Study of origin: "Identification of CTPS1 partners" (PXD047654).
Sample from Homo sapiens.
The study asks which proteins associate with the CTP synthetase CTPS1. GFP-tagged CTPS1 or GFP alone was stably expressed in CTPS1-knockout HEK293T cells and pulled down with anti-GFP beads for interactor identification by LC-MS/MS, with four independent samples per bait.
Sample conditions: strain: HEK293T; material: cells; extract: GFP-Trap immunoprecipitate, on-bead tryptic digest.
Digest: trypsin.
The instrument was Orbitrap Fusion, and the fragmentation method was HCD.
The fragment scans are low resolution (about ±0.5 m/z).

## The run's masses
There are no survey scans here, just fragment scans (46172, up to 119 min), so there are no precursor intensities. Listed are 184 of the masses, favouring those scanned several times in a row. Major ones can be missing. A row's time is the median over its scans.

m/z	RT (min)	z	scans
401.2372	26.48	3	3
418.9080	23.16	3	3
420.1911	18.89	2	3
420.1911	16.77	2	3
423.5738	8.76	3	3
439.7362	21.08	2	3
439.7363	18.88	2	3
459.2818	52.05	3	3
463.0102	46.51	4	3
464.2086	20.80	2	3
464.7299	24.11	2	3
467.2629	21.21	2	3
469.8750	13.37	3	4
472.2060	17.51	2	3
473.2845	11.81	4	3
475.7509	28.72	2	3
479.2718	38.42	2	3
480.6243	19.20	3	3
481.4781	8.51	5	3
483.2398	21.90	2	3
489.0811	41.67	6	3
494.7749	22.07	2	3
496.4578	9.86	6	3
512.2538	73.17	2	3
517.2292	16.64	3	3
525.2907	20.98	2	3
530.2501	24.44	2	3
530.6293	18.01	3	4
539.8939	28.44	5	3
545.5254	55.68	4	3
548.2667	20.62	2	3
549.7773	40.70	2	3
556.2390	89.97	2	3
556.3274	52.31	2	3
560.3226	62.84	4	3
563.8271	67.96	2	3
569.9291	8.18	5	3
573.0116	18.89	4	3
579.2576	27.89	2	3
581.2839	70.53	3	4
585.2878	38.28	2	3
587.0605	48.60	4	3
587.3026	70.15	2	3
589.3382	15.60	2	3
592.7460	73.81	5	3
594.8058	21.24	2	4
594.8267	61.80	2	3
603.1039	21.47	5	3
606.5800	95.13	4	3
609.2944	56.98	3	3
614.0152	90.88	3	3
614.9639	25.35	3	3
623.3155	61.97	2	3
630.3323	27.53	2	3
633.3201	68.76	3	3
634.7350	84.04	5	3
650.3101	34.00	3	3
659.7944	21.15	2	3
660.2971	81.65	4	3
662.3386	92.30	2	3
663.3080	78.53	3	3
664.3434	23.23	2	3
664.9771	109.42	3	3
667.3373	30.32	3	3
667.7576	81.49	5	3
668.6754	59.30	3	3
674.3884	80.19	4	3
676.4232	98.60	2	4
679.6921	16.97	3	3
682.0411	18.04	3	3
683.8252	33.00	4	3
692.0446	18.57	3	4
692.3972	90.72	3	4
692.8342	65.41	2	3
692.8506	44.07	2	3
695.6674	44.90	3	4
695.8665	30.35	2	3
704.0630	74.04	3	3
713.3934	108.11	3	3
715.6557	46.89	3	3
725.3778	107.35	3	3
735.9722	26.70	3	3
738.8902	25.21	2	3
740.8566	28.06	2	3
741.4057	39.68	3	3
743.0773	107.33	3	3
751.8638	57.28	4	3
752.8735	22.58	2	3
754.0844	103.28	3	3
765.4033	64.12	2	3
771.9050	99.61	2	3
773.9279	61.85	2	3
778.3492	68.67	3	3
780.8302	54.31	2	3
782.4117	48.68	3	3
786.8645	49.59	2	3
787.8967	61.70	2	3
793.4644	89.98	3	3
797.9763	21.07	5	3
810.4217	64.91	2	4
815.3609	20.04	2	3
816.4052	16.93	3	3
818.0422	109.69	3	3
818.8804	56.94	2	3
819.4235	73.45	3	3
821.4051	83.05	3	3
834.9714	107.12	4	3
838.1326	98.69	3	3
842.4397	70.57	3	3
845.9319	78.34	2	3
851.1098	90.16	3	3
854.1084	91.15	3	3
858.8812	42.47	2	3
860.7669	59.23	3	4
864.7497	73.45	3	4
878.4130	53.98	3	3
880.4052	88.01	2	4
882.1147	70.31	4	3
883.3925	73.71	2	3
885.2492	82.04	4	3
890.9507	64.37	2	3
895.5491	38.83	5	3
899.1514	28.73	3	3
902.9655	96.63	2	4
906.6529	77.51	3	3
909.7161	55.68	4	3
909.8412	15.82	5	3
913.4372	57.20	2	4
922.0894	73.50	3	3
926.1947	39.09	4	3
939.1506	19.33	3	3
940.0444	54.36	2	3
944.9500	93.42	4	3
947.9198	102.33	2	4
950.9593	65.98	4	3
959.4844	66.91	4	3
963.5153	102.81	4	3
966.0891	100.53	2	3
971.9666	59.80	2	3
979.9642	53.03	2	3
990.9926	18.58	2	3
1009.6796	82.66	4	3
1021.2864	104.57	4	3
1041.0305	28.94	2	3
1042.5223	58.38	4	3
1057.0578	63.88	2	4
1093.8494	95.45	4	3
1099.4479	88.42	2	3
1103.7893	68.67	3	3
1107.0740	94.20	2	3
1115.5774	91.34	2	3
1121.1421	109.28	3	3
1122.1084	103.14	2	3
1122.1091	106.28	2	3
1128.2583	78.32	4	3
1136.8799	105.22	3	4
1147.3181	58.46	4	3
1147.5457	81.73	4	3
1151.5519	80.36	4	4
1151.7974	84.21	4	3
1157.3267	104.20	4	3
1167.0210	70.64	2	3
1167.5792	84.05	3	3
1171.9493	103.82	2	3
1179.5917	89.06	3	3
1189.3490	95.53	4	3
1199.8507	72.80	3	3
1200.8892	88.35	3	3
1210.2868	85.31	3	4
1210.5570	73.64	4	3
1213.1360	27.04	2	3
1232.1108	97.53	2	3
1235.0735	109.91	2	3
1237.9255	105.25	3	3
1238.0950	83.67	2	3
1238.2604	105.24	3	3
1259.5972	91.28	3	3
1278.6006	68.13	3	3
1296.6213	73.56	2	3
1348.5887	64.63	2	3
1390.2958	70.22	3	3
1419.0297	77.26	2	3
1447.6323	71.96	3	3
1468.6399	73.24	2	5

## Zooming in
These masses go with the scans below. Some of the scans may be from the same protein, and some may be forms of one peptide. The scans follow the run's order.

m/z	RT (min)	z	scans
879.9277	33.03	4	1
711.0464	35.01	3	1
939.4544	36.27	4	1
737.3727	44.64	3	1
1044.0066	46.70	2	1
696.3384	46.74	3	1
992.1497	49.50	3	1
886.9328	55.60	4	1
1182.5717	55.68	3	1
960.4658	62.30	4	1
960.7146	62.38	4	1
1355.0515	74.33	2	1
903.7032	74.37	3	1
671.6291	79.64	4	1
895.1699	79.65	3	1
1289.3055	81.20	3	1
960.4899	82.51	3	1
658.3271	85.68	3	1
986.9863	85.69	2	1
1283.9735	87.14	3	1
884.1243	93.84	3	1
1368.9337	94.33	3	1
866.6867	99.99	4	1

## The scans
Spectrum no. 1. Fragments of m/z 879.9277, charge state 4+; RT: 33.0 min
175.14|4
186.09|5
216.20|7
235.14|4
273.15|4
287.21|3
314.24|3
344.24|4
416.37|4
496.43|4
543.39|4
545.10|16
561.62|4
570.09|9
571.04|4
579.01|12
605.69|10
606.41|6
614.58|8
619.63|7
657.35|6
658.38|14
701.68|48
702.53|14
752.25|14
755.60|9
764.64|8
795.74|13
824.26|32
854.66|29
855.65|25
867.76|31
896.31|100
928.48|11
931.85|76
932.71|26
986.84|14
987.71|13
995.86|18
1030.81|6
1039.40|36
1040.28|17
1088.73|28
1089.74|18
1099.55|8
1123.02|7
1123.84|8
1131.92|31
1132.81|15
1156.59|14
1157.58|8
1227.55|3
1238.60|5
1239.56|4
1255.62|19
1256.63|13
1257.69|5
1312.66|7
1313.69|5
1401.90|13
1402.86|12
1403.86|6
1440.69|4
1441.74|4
Top candidate: GSGFGHNGVDGNGVGQSQAGSGSTPSEPHPVLEKLR
Probability: 0.99
Protein: YTH domain-containing family protein 2 (YTHDF2, Q9Y5A9)
Peak labels: y17^2 or y27-H2O^3 (896.31); y18^2 (931.85); y12^2 (701.68); y20^2 (1039.40); y15^2 (824.26); y16^2 (867.76); y22^2 (1131.92); y7 (854.66); y9 (1088.73); b14 (1255.62); y19^2 (995.86); y9 isotope (1089.74); y9^2 (545.10); y13^2 (752.25); y5 or y19-H2O^3 (658.38); b13 (1156.59); y12 (1401.90); b14 isotope (1256.63); y14^2 (795.74); b13^2 (579.01); y12 isotope (1402.86); b10 (928.48); b12 (1099.55); b13 isotope (1157.58); b17^2 (764.64); b15 (1312.66); b7 (657.35); b14-NH3 (1238.60); b15 isotope (1313.69); b16 (1440.69); y3 (416.37); b6 (543.39); b14-NH3 isotope (1239.56); y1 (175.14); y4^2 (273.15); b16 isotope (1441.74); y8^2 (496.43)

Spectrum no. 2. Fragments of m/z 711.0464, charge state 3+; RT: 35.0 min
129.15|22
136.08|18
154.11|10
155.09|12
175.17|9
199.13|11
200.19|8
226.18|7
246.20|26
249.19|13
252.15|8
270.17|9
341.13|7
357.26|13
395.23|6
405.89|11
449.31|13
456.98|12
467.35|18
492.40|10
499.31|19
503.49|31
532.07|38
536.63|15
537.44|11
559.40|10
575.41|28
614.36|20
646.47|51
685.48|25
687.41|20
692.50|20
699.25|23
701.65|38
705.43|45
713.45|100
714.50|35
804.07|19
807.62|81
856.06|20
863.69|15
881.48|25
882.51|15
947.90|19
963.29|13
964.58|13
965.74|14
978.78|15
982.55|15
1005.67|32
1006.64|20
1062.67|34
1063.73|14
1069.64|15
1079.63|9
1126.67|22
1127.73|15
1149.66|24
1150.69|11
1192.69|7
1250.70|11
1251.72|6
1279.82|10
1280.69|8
Top candidate: [Acetyl]-SSRLGAVPATSGPTTFKQQR
Probability: 0.99
Protein: Zinc finger protein 512 (ZNF512, Q96ME7)
Peak labels: b7 or b15^2 (713.45); y6 (807.62); prec-H2O^3 (705.43); y9^2 (532.07); y9 (1062.67); y8 (1005.67); y8^2 (503.49); y10^2 (575.41); a7 (685.48); b9 (881.48); y10 (1149.66); b12 (1126.67); b6 (614.36); y8 isotope (1006.64); b11 (1069.64); b10 (982.55); b12 isotope (1127.73); b9 isotope (882.51); y9 isotope (1063.73); b7^2 (357.26); b10-H2O (964.58); b8^2 (405.89); y11 (1250.70); y10 isotope (1150.69); b2-H2O (199.13); y4 (559.40); y1 (175.17); y11 isotope (1251.72)

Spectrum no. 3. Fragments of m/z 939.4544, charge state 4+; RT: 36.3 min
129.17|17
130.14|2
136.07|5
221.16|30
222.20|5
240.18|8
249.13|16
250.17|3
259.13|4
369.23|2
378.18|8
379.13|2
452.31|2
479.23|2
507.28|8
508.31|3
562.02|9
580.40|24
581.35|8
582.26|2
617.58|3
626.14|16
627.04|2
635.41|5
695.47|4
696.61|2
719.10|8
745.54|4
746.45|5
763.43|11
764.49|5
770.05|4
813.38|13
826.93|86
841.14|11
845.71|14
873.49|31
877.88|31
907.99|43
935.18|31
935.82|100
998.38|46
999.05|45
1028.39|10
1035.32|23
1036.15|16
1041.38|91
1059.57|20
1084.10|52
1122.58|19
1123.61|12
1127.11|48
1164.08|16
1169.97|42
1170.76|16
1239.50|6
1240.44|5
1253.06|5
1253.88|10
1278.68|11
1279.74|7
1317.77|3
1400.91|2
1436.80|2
Top candidate: no peptide assigned

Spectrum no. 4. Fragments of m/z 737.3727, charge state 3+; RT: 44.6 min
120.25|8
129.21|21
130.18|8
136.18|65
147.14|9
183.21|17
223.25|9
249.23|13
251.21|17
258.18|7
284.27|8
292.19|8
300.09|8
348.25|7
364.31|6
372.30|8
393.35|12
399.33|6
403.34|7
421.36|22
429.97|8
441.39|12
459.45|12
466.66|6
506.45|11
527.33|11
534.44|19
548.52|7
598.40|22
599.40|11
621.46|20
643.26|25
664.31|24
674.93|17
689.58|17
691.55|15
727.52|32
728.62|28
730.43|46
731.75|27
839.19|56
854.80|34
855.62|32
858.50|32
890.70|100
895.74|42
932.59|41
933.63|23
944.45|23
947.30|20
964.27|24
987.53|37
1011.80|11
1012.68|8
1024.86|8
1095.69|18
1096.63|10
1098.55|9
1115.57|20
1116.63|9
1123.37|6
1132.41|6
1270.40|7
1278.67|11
Top candidate: GILHLSPDVYQEMEASRHK
Probability: 0.99
Protein: Double-stranded RNA-binding protein Staufen homolog 2 (STAU2, Q9NUL3)
Peak labels: Y immonium (136.18); y14^2 (839.19); y15^2 (895.74); b9 (932.59); y8 (987.53); y7 (858.50); y6 (727.52); prec-H2O^3 (731.75); y16^3 or b17^3 (643.26); y16^2 or b17^2 (964.27); b9 isotope (933.63); b4 (421.36); y5 (598.40); y1-H2O (129.21); y9 (1115.57); b6 (621.46); b5 (534.44); b10 (1095.69); y11^2 (689.58); a4 (393.35); y4 (527.33); a5 (506.45); y10 (1278.67); y5 isotope (599.40); y17-H2O^2 (1011.80); b10 isotope (1096.63); y9-NH3 (1098.55); y1 (147.14); y9 isotope (1116.63); y2 or b3 (284.27); y5^2 (300.09); y7^2 (429.97); b10^2 (548.52); b4-H2O (403.34); y6^2 (364.31); b9^2 (466.66)

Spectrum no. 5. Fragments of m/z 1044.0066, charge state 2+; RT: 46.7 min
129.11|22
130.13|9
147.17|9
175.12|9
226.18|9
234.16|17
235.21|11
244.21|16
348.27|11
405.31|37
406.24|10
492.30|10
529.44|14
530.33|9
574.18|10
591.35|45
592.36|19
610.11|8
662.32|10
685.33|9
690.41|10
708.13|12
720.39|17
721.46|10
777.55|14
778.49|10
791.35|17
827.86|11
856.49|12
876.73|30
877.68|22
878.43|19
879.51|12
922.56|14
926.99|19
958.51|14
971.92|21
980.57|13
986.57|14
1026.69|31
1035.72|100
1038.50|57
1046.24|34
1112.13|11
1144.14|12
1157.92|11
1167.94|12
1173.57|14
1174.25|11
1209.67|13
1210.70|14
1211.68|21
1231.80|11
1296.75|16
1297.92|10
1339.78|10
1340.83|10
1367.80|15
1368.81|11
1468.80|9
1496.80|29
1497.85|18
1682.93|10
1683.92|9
Top candidate: SFVTRVSVGEFSAEGEGNSK
Probability: 0.99
Protein: Double-stranded RNA-binding protein Staufen homolog 2 (STAU2, Q9NUL3)
Peak labels: y6 or b5 (591.35); y4 (405.31); y15 or b14 (1496.80); y1-H2O (129.11); y12 (1211.68); y9 (878.43); y18^2 (926.99); y2 (234.16); y7 (720.39); y8 (791.35); b12 (1296.75); b13 (1367.80); b7 (777.55); b11 (1209.67); y9 isotope (879.51); b13 isotope (1368.81); b2 (235.21); y3 (348.27); y4 isotope (406.24); y7 isotope (721.46); b12 isotope (1297.92); b6 (690.41); b16 (1682.93); a13 (1339.78); a14 (1468.80); y1 (147.17); b16 isotope (1683.92)

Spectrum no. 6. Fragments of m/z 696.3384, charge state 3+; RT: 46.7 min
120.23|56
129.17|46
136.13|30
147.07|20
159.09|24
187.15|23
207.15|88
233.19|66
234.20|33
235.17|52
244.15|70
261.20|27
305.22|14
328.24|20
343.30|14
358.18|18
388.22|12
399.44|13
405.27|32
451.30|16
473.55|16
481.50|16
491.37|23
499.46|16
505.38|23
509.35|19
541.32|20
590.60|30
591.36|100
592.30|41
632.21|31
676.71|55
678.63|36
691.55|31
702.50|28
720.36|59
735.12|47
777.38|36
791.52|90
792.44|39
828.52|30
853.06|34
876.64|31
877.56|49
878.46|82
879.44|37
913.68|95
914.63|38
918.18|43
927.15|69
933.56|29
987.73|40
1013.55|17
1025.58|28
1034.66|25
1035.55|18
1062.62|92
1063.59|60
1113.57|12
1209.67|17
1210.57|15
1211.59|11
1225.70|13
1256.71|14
The same neutral mass as scan 5, in a different charge state and at about the same time. Shared peaks include scan 5's b11, y1, y2, y4, y7, y8, y9 and y18^2.
Top candidate: SFVTRVSVGEFSAEGEGNSK
Probability: 0.99
Protein: Double-stranded RNA-binding protein Staufen homolog 2 (STAU2, Q9NUL3)
Peak labels: y6 or b5 (591.36); b10 (1062.62); y8 (791.52); a2 (207.15); y9 (878.46); y18^2 (927.15); b10 isotope (1063.59); y7 (720.36); F immonium (120.23); b2 (235.17); y17^2 (877.56); y1-H2O (129.17); y8 isotope (792.44); y9 isotope (879.44); b7 or b15^2 (777.38); y2 (234.20); y4 (405.27); b8 (876.64); b9 (933.56); y10 (1025.58); y1 (147.07); b11 (1209.67); b11 isotope (1210.57); y4-NH3 (388.22)

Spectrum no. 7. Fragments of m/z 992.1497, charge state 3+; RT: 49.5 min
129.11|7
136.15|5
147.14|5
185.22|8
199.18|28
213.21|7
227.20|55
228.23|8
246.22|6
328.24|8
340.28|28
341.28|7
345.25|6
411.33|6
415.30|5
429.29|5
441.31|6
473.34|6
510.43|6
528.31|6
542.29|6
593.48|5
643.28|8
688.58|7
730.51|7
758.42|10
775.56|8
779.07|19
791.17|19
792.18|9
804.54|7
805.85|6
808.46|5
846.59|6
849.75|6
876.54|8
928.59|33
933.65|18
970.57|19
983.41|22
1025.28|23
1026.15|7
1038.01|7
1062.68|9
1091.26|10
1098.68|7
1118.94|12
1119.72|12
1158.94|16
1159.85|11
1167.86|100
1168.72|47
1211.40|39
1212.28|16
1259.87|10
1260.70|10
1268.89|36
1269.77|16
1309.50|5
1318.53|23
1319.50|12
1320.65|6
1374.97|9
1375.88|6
Top candidate: ILLVDSPGMGNADDEQQEEGTSSKQVVK
Probability: 0.99
Protein: General transcription factor 3C polypeptide 4 (GTF3C4, Q9UKN8)
Peak labels: y22^2 (1167.86); b2 (227.20); y23^2 (1211.40); y24^2 (1268.89); a2 (199.18); b3 (340.28); y19^2 (1025.28); y25^2 (1318.53); b10 (983.41); y22^3 (779.07); y9 (933.65); y22-H2O^2 or y22-NH3^2 (1158.94); y21^2 (1118.94); y7-NH3 (758.42); y26^2 (1374.97); y10 (1062.68); y7 (775.56); y8 (876.54); y3-NH3 (328.24); y1-H2O (129.11); y6 (688.58); a4 (411.33); y15^2 (846.59); y4 (473.34); y2 (246.22); y3 (345.25); y1 (147.14)

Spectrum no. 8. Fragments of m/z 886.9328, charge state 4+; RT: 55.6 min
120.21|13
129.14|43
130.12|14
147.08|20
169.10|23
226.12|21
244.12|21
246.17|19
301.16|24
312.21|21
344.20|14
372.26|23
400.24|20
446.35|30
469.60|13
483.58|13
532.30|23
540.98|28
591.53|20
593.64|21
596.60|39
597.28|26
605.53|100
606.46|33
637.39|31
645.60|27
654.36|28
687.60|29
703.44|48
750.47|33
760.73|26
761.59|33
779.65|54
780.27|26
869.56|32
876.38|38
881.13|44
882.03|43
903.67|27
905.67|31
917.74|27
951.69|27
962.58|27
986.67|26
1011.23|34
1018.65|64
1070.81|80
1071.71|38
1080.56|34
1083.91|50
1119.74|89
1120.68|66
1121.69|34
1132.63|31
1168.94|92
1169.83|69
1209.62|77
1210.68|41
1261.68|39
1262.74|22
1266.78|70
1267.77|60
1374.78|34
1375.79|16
Top candidate: NKEQHLSENEPVDTNSDNNLFTDTDLKSIVK
Probability: 0.99
Protein: Nibrin (NBN, O60934)
Peak labels: b10^2 (605.53); y21^2 (1168.94); y10 (1119.74); y19^2 (1070.81); b10 (1209.62); y11 (1266.78); y10 isotope (1120.68); y9 (1018.65); y11 isotope (1267.77); y21^3 (779.65); b19^2 (1083.91); b12^2 (703.44); y1-H2O (129.14); b10 isotope (1210.68); b9 (1080.56); b6 (750.47); y16^2 (905.67); b5 (637.39); y4 (446.35); y6 (687.60); b9^2 (540.98); y17^2 (962.58); b20^3 or b13^2 (760.73); b3 (372.26); b2-NH3 (226.12); y1 (147.08); y2 (246.17); a3 (344.20); F immonium (120.21)

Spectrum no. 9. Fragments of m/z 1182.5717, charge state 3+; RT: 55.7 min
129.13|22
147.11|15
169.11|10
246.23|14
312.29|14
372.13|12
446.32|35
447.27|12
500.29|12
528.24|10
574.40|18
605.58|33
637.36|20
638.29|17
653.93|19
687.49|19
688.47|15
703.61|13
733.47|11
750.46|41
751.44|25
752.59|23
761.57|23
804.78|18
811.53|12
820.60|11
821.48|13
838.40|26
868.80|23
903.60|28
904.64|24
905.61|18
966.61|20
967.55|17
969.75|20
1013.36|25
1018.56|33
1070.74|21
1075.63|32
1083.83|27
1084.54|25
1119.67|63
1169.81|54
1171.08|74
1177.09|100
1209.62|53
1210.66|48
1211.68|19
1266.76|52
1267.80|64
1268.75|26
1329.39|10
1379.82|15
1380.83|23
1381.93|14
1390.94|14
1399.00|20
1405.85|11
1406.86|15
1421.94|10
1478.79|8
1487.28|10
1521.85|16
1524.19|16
Top candidate: NKEQHLSENEPVDTN[Deamidated]SDNNLFTDTDLKSIVK
Probability: 0.35
Competing matches: NKEQHLSEN[Deamidated]EPVDTNSDNNLFTDTDLKSIVK (0.25); NKEQHLSENEPVDTNSDNN[Deamidated]LFTDTDLKSIVK (0.05)
Same sequence; the site is what is uncertain.
Protein: Nibrin (NBN, O60934), if the peptide is right
Peak labels for the leading candidate: y10 (1119.67); b10 (1209.62); y11 (1266.76); b10 isotope (1210.66); b6 (750.46); y4 (446.32); y9 (1018.56); b10^2 (605.58); y8 (903.60); b6 isotope (751.44); b15^2 (868.80); y1-H2O (129.13); b5 (637.36); y25^2 (1399.00); b8 (966.61); y6 (687.49); b11^2 (653.93); y14^2 (804.78); y5 (574.40); y27^2 (1524.19); y12 (1379.82); y1 (147.11); y2 (246.23); b12^2 (703.61); y4 isotope (447.27); b3 (372.13); b4 (500.29); b14^2 (811.53); b12 (1405.85); b6-NH3 (733.47)

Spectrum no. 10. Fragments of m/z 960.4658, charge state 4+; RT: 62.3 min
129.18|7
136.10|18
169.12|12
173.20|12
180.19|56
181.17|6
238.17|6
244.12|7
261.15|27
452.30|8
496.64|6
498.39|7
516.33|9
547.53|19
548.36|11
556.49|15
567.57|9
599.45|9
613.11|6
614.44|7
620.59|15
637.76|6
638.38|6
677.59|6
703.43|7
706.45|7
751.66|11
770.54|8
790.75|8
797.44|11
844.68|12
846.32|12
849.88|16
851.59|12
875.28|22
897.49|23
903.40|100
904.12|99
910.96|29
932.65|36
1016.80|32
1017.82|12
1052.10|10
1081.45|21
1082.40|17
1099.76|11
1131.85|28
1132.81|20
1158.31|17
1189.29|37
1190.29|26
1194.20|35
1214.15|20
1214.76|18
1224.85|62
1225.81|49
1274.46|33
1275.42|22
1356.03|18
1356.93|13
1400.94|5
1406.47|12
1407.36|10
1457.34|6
Top candidate: LM[Oxidation]PSAPVNTTTYVADTESEQADTWDLSERPKEIK
Probability: 0.99
Protein: Nibrin (NBN, O60934)
Peak labels: y23^3 or b17^2 (904.12); y21^2 (1224.85); y20^2 (1189.29); b32^3 (1194.20); y22^2 (1274.46); y17^2 (1016.80); y19^2 (1131.85); b2 (261.15); y18^2 or y9-H2O (1081.45); Y immonium (136.10); y10 (1214.76); y23^2 (1356.03); y22^3 (849.88); y14^2 (844.68); y24^2 (1406.47); y12^2 (751.66); y9 (1099.76); b5 (516.33); y6 (770.54); y1-H2O (129.18); b5-H2O (498.39); b2-NH3 (244.12); y5 (614.44); b6 (613.11); y11 (1400.94)

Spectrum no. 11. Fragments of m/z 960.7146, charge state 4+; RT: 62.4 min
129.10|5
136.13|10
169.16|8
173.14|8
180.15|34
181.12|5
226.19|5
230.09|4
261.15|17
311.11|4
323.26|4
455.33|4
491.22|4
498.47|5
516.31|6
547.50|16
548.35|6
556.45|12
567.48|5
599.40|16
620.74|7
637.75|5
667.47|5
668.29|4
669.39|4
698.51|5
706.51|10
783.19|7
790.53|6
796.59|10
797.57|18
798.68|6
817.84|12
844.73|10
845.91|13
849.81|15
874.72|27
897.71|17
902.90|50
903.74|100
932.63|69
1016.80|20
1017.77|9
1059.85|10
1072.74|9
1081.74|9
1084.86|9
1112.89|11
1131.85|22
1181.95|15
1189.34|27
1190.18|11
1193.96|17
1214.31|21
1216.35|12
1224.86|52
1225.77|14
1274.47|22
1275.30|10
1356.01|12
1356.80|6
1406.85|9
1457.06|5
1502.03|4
Top candidate: LM[Oxidation]PSAPVNTTTYVADTESEQADTWDLSERPKEIK as its M+1 isotope
Probability: 0.80
Competing matches: LM[Oxidation]PSAPVNTTTYVADTESEQ[Deamidated]ADTWDLSERPKEIK (0.10)
A deamidated peptide is hard to tell from a heavier isotope of the unmodified one.
Protein: Nibrin (NBN, O60934)
Peak labels for the leading candidate: y21^2 (1224.86); y20^2 (1189.34); y22^2 or b12-H2O (1274.47); y19^2 (1131.85); y17^2 (1016.80); b2 (261.15); y32^3 or b32^3 (1193.96); y22^3 (849.81); y23^2 (1356.01); Y immonium (136.13); y14^2 (844.73); b5 (516.31); y1-H2O (129.10); y25^2 (1457.06); y12 (1502.03)

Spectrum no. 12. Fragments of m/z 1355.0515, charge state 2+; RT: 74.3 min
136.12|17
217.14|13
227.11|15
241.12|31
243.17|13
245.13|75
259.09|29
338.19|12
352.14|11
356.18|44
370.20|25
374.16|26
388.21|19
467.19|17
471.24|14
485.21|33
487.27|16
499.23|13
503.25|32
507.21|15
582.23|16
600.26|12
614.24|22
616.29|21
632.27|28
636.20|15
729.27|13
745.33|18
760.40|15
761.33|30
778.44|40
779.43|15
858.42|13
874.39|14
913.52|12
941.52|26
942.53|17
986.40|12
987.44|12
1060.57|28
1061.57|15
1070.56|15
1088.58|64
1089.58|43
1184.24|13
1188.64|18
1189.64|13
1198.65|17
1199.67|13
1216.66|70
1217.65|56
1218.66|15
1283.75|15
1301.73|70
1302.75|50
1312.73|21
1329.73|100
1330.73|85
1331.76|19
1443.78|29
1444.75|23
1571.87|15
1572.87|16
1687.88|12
Top candidate: ESYELRYFQINQDEEEEEDED
Probability: 0.99
Protein: Large ribosomal subunit protein eL22 (RPL22, P35268)
Peak labels: b10 (1329.73); b10 isotope (1330.73); a10 (1301.73); b9 (1216.66); b8 (1088.58); b9 isotope (1217.65); b8 isotope (1089.58); b6 (778.44); b6-NH3 (761.33); b11 (1443.78); a8 (1060.57); b7 (941.52); b11 isotope (1444.75); b10-NH3 (1312.73); a9 (1188.64); Y immonium (136.12); b9-H2O (1198.65); b7 isotope (942.53); b12 isotope (1572.87); b8-H2O (1070.56); y5 (636.20); b12 (1571.87); b6 isotope (779.43); y4 (507.21); b6-H2O (760.40); b2 (217.14); a7 (913.52); a3 (352.14)

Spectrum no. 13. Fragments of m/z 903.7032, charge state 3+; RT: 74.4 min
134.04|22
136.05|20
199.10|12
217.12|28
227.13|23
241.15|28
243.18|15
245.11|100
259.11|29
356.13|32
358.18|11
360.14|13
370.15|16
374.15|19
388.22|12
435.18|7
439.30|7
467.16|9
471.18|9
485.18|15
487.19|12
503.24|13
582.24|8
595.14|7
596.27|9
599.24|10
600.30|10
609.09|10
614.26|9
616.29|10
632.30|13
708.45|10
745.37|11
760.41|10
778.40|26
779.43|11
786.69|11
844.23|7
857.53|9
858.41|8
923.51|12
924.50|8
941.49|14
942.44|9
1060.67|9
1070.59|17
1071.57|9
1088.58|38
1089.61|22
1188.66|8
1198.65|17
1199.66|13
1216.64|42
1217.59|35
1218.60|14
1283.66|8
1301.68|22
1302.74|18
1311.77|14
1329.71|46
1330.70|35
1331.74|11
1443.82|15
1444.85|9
The same neutral mass as scan 12, at another charge and at about the same time. Recurring here: that scan's b2, b6, b7, b8, b9, b10 and b11.
Top candidate: ESYELRYFQINQDEEEEEDED
Probability: 0.99
Protein: Large ribosomal subunit protein eL22 (RPL22, P35268)
Peak labels: y2-H2O (245.11); b10 (1329.71); b9 (1216.64); b8 (1088.58); b9 isotope (1217.59); b10 isotope (1330.70); b2 (217.12); b6 (778.40); b8 isotope (1089.61); y1 (134.04); Y immonium (136.05); b8-H2O (1070.59); b9-H2O (1198.65); b11 (1443.82); b7 (941.49); b9-H2O isotope (1199.66); y3-H2O (360.14); b7-H2O (923.51); b2-H2O (199.10); b6 isotope (779.43); b12^2 (786.69); b9^2 (609.09); b6-H2O (760.41); b11 isotope (1444.85); b7^2 (471.18); b7 isotope (942.44); a9 (1188.66); b13^2 (844.23)

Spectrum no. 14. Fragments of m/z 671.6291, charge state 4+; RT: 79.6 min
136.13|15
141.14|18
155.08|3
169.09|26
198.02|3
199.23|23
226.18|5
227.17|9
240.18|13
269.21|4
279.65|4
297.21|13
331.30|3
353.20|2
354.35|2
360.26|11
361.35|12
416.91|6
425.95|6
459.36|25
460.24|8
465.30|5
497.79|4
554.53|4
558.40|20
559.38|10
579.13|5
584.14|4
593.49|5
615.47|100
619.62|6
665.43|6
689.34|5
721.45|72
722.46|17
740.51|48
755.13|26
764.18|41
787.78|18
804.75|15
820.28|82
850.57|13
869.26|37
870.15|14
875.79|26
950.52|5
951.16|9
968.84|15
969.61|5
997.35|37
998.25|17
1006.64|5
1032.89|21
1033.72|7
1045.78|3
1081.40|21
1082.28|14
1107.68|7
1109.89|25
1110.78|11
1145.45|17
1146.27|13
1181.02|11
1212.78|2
Top candidate: LLPAAGPAGGEPYRLLTGVEYVVGRK
Probability: 0.99
Protein: Nibrin (NBN, O60934)
Peak labels: y6 (721.45); y21^3 (740.51); y22^3 (764.18); y18^2 (997.35); y15^2 (875.79); y4 (459.36); y21^2 (1109.89); a2 (199.23); y19^2 (1032.89); y20^2 (1081.40); y5 (558.40); y23^3 (787.78); y22^2 (1145.45); y6 isotope (722.46); Y immonium (136.13); y17^2 (968.84); y7 (850.57); y6^2 (361.35); y3 (360.26); y23^2 (1181.02); y5 isotope (559.38); b2 (227.17); y4 isotope (460.24); y10 (1107.68); y7^2 (425.95); y9 (1006.64); y15^3 (584.14); y5^2 (279.65); y10^2 (554.53)

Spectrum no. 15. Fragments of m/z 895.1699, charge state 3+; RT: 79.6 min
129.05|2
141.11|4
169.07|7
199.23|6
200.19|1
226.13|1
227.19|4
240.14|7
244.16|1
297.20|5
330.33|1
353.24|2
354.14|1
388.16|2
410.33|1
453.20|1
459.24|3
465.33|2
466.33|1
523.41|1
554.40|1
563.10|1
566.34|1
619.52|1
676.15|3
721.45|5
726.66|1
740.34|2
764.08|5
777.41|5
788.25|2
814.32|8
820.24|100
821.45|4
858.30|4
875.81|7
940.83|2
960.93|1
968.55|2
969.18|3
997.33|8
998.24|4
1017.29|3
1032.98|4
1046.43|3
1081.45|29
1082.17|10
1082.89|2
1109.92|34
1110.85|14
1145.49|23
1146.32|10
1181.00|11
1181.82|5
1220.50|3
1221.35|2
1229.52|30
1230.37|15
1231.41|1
The same neutral mass as scan 14, at another charge and at about the same time. The peaks in common include that scan's y17^2, y18^2, y20^2, y21^2, y21^3, y22^2, y22^3 and y23^2.
Top candidate: LLPAAGPAGGEPYRLLTGVEYVVGRK
Probability: 0.99
Protein: Nibrin (NBN, O60934)
Peak labels: y24^3 (820.24); y21^2 (1109.92); y24^2 (1229.52); y20^2 (1081.45); y22^2 (1145.49); y23^2 (1181.00); y18^2 (997.33); y15^2 (875.81); a2 (199.23); y22^3 (764.08); y6 (721.45); b2 (227.19); b14^2 (676.15); y4 (459.24); y21^3 (740.34); y17^2 (968.55)

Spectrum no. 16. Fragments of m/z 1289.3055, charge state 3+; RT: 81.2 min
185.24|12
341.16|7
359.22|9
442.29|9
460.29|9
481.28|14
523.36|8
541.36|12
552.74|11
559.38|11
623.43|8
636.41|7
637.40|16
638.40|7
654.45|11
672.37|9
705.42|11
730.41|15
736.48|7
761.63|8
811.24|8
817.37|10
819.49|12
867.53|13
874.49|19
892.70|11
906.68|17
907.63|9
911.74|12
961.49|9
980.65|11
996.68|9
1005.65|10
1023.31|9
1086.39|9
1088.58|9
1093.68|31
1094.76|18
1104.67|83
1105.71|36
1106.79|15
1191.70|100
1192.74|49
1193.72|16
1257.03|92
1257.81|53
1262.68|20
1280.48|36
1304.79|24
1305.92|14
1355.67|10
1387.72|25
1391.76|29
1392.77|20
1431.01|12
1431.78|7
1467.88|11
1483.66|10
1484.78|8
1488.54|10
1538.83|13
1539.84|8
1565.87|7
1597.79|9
Top candidate: VISGTTLGYLSPKDM[Oxidation]NQPSSSFFSISPTSNSSATIAR as its M+1 isotope
Probability: 0.75
Competing matches: VISGTTLGYLSPKDM[Oxidation]N[Deamidated]QPSSSFFSISPTSNSSATIAR (0.10)
A deamidated peptide is hard to tell from a heavier isotope of the unmodified one.
Protein: Double-stranded RNA-binding protein Staufen homolog 2 (STAU2, Q9NUL3)
Peak labels for the leading candidate: y12 (1191.70); y11 (1104.67); y12 isotope (1192.74); y11 isotope (1105.71); y14 (1391.76); y13 (1304.79); y14 isotope (1392.77); b9-H2O (874.49); y9 (906.68); y13 isotope (1305.92); y15 (1538.83); b17^2 (911.74); a2 (185.24); y27^2 (1431.01); y8 (819.49); b6-H2O (541.36); b9 (892.70); y7 (705.42); b6 (559.38); b7-H2O (654.45); b10 (1005.65); y9 isotope (907.63); y4 (460.29); y3 (359.22); b7 (672.37); y4-H2O (442.29); y15 isotope (1539.84)

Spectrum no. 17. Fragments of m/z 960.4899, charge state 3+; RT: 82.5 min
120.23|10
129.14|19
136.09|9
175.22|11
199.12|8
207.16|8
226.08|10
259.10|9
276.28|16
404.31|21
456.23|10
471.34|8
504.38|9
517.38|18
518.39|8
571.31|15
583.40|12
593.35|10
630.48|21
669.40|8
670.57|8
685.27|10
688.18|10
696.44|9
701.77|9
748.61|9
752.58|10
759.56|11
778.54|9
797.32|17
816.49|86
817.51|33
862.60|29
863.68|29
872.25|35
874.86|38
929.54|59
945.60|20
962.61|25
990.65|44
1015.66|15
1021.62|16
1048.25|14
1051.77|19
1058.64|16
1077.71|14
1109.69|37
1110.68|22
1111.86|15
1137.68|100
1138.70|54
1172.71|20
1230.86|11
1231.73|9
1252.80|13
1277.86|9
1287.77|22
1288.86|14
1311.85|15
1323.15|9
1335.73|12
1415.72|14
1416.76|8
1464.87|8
Top candidate: AYTTRVGIGAFPTEQDNEIGELLQTR
Probability: 0.99
Protein: Adenylosuccinate synthetase isozyme 2 (ADSS2, P30520)
Peak labels: b11 (1137.68); y7 (816.49); y8 (929.54); b11 isotope (1138.70); b10 (990.65); a11 (1109.69); y15^2 (872.25); y7 isotope (817.51); b8 (862.60); a10 (962.61); y11 (1287.77); y3 (404.31); y5 (630.48); y10 (1172.71); y16^2 (945.60); y4 (517.38); b15^2 (797.32); y2 (276.28); y9 (1058.64); y11 isotope (1288.86); y12 (1415.72); b13 (1335.73); y6 (759.56); y1 (175.22); F immonium (120.23); b5 (593.35); y24^2 (1323.15); Y immonium (136.09); y12 isotope (1416.76); b14 (1464.87); a2 (207.16); y4 isotope (518.39)

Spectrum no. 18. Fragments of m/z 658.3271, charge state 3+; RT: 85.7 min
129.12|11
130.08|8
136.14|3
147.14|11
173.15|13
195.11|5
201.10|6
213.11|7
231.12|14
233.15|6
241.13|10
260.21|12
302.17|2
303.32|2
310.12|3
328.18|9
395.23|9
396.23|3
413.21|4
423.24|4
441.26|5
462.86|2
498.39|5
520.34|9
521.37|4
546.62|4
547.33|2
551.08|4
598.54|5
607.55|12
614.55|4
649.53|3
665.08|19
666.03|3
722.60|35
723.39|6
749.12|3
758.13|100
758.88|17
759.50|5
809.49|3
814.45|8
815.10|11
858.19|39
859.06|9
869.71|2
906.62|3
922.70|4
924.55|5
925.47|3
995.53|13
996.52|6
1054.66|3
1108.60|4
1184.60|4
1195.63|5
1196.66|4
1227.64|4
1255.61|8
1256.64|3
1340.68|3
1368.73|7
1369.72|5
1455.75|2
Top candidate: EESLADDLFRYNPYLK
Probability: 0.99
Protein: Nibrin (NBN, O60934)
Peak labels: y12^2 (758.13); y14^2 (858.19); y11^2 (722.60); y10^2 (665.08); a2 (231.12); y9^2 (607.55); y2 (260.21); y1-H2O (129.12); y1 (147.14); b2-H2O (241.13); y4 (520.34); b3-H2O (328.18); y13^2 (814.45); b4-H2O (441.26); y8^2 (551.08); y15^2 (922.70); y3 (423.24); y4 isotope (521.37); Y immonium (136.14)

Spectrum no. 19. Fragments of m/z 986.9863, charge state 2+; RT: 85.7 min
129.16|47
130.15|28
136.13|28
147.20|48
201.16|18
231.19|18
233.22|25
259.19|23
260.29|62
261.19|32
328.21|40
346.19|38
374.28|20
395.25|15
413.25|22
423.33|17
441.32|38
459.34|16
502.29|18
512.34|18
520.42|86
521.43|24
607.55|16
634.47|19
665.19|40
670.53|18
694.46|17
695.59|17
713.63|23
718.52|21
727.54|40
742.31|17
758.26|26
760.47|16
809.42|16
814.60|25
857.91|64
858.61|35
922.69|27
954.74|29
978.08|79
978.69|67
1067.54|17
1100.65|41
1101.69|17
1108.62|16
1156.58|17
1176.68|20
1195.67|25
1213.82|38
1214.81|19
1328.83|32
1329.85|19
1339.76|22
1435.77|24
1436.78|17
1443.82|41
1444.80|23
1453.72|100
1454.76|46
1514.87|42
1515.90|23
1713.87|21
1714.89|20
Same neutral mass as scan 18, in a different charge state and at about the same time. Shared peaks include scan 18's y2, y3, y4, y9^2, y10^2, y12^2, y13^2 and y15^2.
Top candidate: EESLADDLFRYNPYLK
Probability: 0.99
Protein: Nibrin (NBN, O60934)
Peak labels: b12 (1453.72); y4 (520.42); prec-H2O^2 (978.08); y2 (260.29); y1 (147.20); y1-H2O (129.16); b12 isotope (1454.76); y12 (1514.87); y8 (1100.65); y11 (1443.82); b3-H2O (328.21); y10^2 (665.19); b12^2 (727.54); b3 (346.19); b4-H2O (441.32); y9 (1213.82); y10 (1328.83); Y immonium (136.13); y15^2 (922.69); y12^2 (758.26); y13^2 (814.60); y4 isotope (521.43); b12-H2O (1435.77); y12 isotope (1515.90); y11 isotope (1444.80); b2 (259.19); y11-H2O^2 (713.63); b11 (1339.76); b14 (1713.87); b10 (1176.68); y9 isotope (1214.81); y5 (634.47); y10 isotope (1329.85); b5-H2O (512.34); a5 or y4-H2O (502.29); a2 (231.19); b11^2 (670.53); b7-H2O (742.31); y3 (423.33); y8 isotope (1101.69); b12-H2O isotope (1436.78); y9^2 (607.55); b7 (760.47); b4 (459.34)

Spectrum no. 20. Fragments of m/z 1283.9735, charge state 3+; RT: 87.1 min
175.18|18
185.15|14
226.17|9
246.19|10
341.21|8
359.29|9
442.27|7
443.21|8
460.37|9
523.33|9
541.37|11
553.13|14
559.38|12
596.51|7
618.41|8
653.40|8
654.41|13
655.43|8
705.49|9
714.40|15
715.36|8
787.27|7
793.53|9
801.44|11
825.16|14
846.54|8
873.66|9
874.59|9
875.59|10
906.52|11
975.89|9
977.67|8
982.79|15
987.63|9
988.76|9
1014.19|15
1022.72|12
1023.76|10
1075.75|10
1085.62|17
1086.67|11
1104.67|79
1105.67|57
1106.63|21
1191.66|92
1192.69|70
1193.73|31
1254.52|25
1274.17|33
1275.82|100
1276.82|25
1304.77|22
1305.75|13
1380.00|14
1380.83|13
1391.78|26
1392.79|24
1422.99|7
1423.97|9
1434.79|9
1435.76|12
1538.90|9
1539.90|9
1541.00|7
Top candidate: VISGTTLGYLSPKDMNQPSSSFFSISPTSNSSATIAR as its M+1 isotope
Probability: 0.85
Protein: Double-stranded RNA-binding protein Staufen homolog 2 (STAU2, Q9NUL3)
Peak labels: y12 (1191.66); y11 (1104.67); y12 isotope (1192.69); y11 isotope (1105.67); y14 (1391.78); y14 isotope (1392.79); y13 (1304.77); y1 (175.18); a2 (185.15); y11^2 (553.13); y13 isotope (1305.75); b7-H2O (654.41); y20^2 (1022.72); b6 (559.38); y8-H2O (801.44); y9 (906.52); b6-H2O (541.37); y2 (246.19); b10-H2O (987.63); y3 (359.29); y4 (460.37); b9-H2O (874.59); y15 isotope (1539.90); y15 (1538.90); y7 (705.49); a10 (977.67); y6 (618.41); y3-H2O (341.21); y4-H2O (442.27); y27^2 (1422.99); y12^2 (596.51)

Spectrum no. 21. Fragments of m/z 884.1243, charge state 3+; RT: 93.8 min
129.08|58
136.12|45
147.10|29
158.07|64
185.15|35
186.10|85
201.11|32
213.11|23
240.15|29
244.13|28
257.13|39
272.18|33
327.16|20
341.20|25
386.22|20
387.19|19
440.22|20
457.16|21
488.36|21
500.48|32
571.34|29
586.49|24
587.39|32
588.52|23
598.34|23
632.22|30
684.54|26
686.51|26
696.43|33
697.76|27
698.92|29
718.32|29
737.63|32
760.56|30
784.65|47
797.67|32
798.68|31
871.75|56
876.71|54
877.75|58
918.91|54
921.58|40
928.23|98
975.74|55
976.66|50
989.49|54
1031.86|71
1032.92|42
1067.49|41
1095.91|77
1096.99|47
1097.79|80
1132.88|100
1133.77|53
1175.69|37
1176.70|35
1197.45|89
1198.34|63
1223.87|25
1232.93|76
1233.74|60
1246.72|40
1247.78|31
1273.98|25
Top candidate: NAAEAMLLQLGYKASTNLQDQLEK as its M+1 isotope
Probability: 0.95
Protein: Double-stranded RNA-binding protein Staufen homolog 2 (STAU2, Q9NUL3)
Peak labels: y20^2 (1132.88); y21^2 (1197.45); b2 (186.10); y22^2 (1232.93); y18^2 (1031.86); a2 (158.07); prec-H2O^3 (877.75); y1-H2O or b3^2 (129.08); y16^2 (918.91); Y immonium (136.12); b20^2 (1067.49); y11 (1246.72); b3 (257.13); y10 (1175.69); y11 isotope (1247.78); y6 (760.56); y5 (632.22); y1 (147.10); b3-NH3 (240.15); b6-NH3 (571.34); y22-H2O^2 (1223.87); b5 (457.16); b5-NH3 (440.22); b4 (386.22)

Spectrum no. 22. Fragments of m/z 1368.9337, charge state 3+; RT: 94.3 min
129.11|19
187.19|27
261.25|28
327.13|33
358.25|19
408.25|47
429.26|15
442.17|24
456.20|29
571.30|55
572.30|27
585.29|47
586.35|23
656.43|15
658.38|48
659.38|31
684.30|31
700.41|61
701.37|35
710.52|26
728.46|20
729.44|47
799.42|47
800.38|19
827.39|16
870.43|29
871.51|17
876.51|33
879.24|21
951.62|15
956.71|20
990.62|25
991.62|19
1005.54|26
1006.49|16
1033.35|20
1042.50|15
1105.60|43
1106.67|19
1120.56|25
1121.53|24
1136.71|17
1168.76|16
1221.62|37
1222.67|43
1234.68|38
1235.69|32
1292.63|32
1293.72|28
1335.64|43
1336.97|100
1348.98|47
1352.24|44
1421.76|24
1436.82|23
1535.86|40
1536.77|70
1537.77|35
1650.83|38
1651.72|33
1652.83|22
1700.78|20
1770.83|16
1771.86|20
Top candidate: TIDNQRVYDETTVDPNDEEVAYDEATDEFASYFNK as its M+1 isotope
Probability: 0.98
Protein: Ribosome production factor 1 (RPF1, Q9H9Y2)
Peak labels: y13 (1536.77); a6 (700.41); y4 (571.30); y5 (658.38); y3 (408.25); y6 (729.44); b9 (1105.60); b11 (1335.64); b13 (1535.86); b10 (1234.68); b14 (1650.83); y10 (1221.62); y13 isotope (1537.77); b14 isotope (1651.72); y7 (876.51); b10 isotope (1235.69); y11 (1292.63); y2 (261.25); y11 isotope (1293.72); a2 (187.19); y8 (1005.54); y9 (1120.56); b8 (990.62); y12 (1421.76); b12 (1436.82); b6 (728.46); y15 isotope (1771.86); b9 isotope (1106.67); y1-H2O (129.11); b8 isotope (991.62); b7 (827.39); y15 (1770.83); y8 isotope (1006.49)

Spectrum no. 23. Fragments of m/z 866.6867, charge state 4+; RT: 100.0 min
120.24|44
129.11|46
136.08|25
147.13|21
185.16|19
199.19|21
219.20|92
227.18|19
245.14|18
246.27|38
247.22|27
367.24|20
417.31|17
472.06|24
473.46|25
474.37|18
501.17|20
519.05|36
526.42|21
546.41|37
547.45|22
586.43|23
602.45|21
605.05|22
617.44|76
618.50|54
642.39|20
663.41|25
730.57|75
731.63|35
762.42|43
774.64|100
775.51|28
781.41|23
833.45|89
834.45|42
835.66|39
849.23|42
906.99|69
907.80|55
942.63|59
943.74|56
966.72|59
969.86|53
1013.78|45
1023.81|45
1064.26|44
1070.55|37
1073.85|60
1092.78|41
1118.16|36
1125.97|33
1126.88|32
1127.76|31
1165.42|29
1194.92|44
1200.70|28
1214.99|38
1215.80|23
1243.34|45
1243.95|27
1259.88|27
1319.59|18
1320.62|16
Top candidate: REM[Oxidation]DDVAIEDEVLEQLFKDTKPELEIDVK as its M+1 isotope
Probability: 0.99
Protein: Nibrin (NBN, O60934)
Peak labels: b7 (833.45); y16^2 (966.72); y8 (942.63); a1 or y1-H2O (129.11); y20^2 (1194.92); F immonium (120.24); b6 (762.42); b7 isotope (834.45); y2 (246.27); y9 (1070.55); b5 (663.41); y8^2 (472.06); y13^2 (781.41); y5-NH3 or y10^2 (586.43); y1 (147.13); b11 (1319.59); b7^2 (417.31); b11 isotope (1320.62)

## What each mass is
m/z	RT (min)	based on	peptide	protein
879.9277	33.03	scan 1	GSGFGHNGVDGNGVGQSQAGSGSTPSEPHPVLEKLR	YTHDF2
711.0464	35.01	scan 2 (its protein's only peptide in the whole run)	[Acetyl]-SSRLGAVPATSGPTTFKQQR	ZNF512 (rests on one peptide)
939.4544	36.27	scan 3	unknown	-
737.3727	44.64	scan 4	GILHLSPDVYQEMEASRHK	STAU2
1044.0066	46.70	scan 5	SFVTRVSVGEFSAEGEGNSK	STAU2
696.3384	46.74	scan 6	SFVTRVSVGEFSAEGEGNSK	STAU2
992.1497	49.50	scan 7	ILLVDSPGMGNADDEQQEEGTSSKQVVK	GTF3C4
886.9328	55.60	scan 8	NKEQHLSENEPVDTNSDNNLFTDTDLKSIVK	NBN
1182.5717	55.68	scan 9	NKEQHLSENEPVDTN[Deamidated]SDNNLFTDTDLKSIVK (only a guess)	NBN, if the peptide is right
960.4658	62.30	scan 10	LM[Oxidation]PSAPVNTTTYVADTESEQADTWDLSERPKEIK	NBN
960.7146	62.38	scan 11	LM[Oxidation]PSAPVNTTTYVADTESEQADTWDLSERPKEIK as its M+1 isotope (uncertain)	NBN
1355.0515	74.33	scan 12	ESYELRYFQINQDEEEEEDED	RPL22
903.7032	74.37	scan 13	ESYELRYFQINQDEEEEEDED	RPL22
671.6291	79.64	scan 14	LLPAAGPAGGEPYRLLTGVEYVVGRK	NBN
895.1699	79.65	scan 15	LLPAAGPAGGEPYRLLTGVEYVVGRK	NBN
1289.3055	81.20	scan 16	VISGTTLGYLSPKDM[Oxidation]NQPSSSFFSISPTSNSSATIAR as its M+1 isotope (uncertain)	STAU2
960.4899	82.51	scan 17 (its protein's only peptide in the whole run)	AYTTRVGIGAFPTEQDNEIGELLQTR	ADSS2 (rests on one peptide)
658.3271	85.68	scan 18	EESLADDLFRYNPYLK	NBN
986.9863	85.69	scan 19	EESLADDLFRYNPYLK	NBN
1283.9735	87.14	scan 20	VISGTTLGYLSPKDMNQPSSSFFSISPTSNSSATIAR as its M+1 isotope	STAU2
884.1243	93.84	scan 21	NAAEAMLLQLGYKASTNLQDQLEK as its M+1 isotope	STAU2
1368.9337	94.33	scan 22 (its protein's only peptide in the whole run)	TIDNQRVYDETTVDPNDEEVAYDEATDEFASYFNK as its M+1 isotope	RPF1 (rests on one peptide)
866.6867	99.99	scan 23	REM[Oxidation]DDVAIEDEVLEQLFKDTKPELEIDVK as its M+1 isotope	NBN

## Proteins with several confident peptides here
- Scans 4, 5, 6, 16, 20 and 21: 4 peptides of Double-stranded RNA-binding protein Staufen homolog 2 (STAU2, Q9NUL3). These scans cover residues 238-257, 364-387 and 411-466 of its 570 residues.
- Scans 8, 10, 11, 14, 15, 18, 19 and 23: 5 peptides of Nibrin (NBN, O60934). These scans cover residues 4-29, 352-385, 503-533, 551-579 and 736-751 of its 754 residues. Scan 9 may belong here too.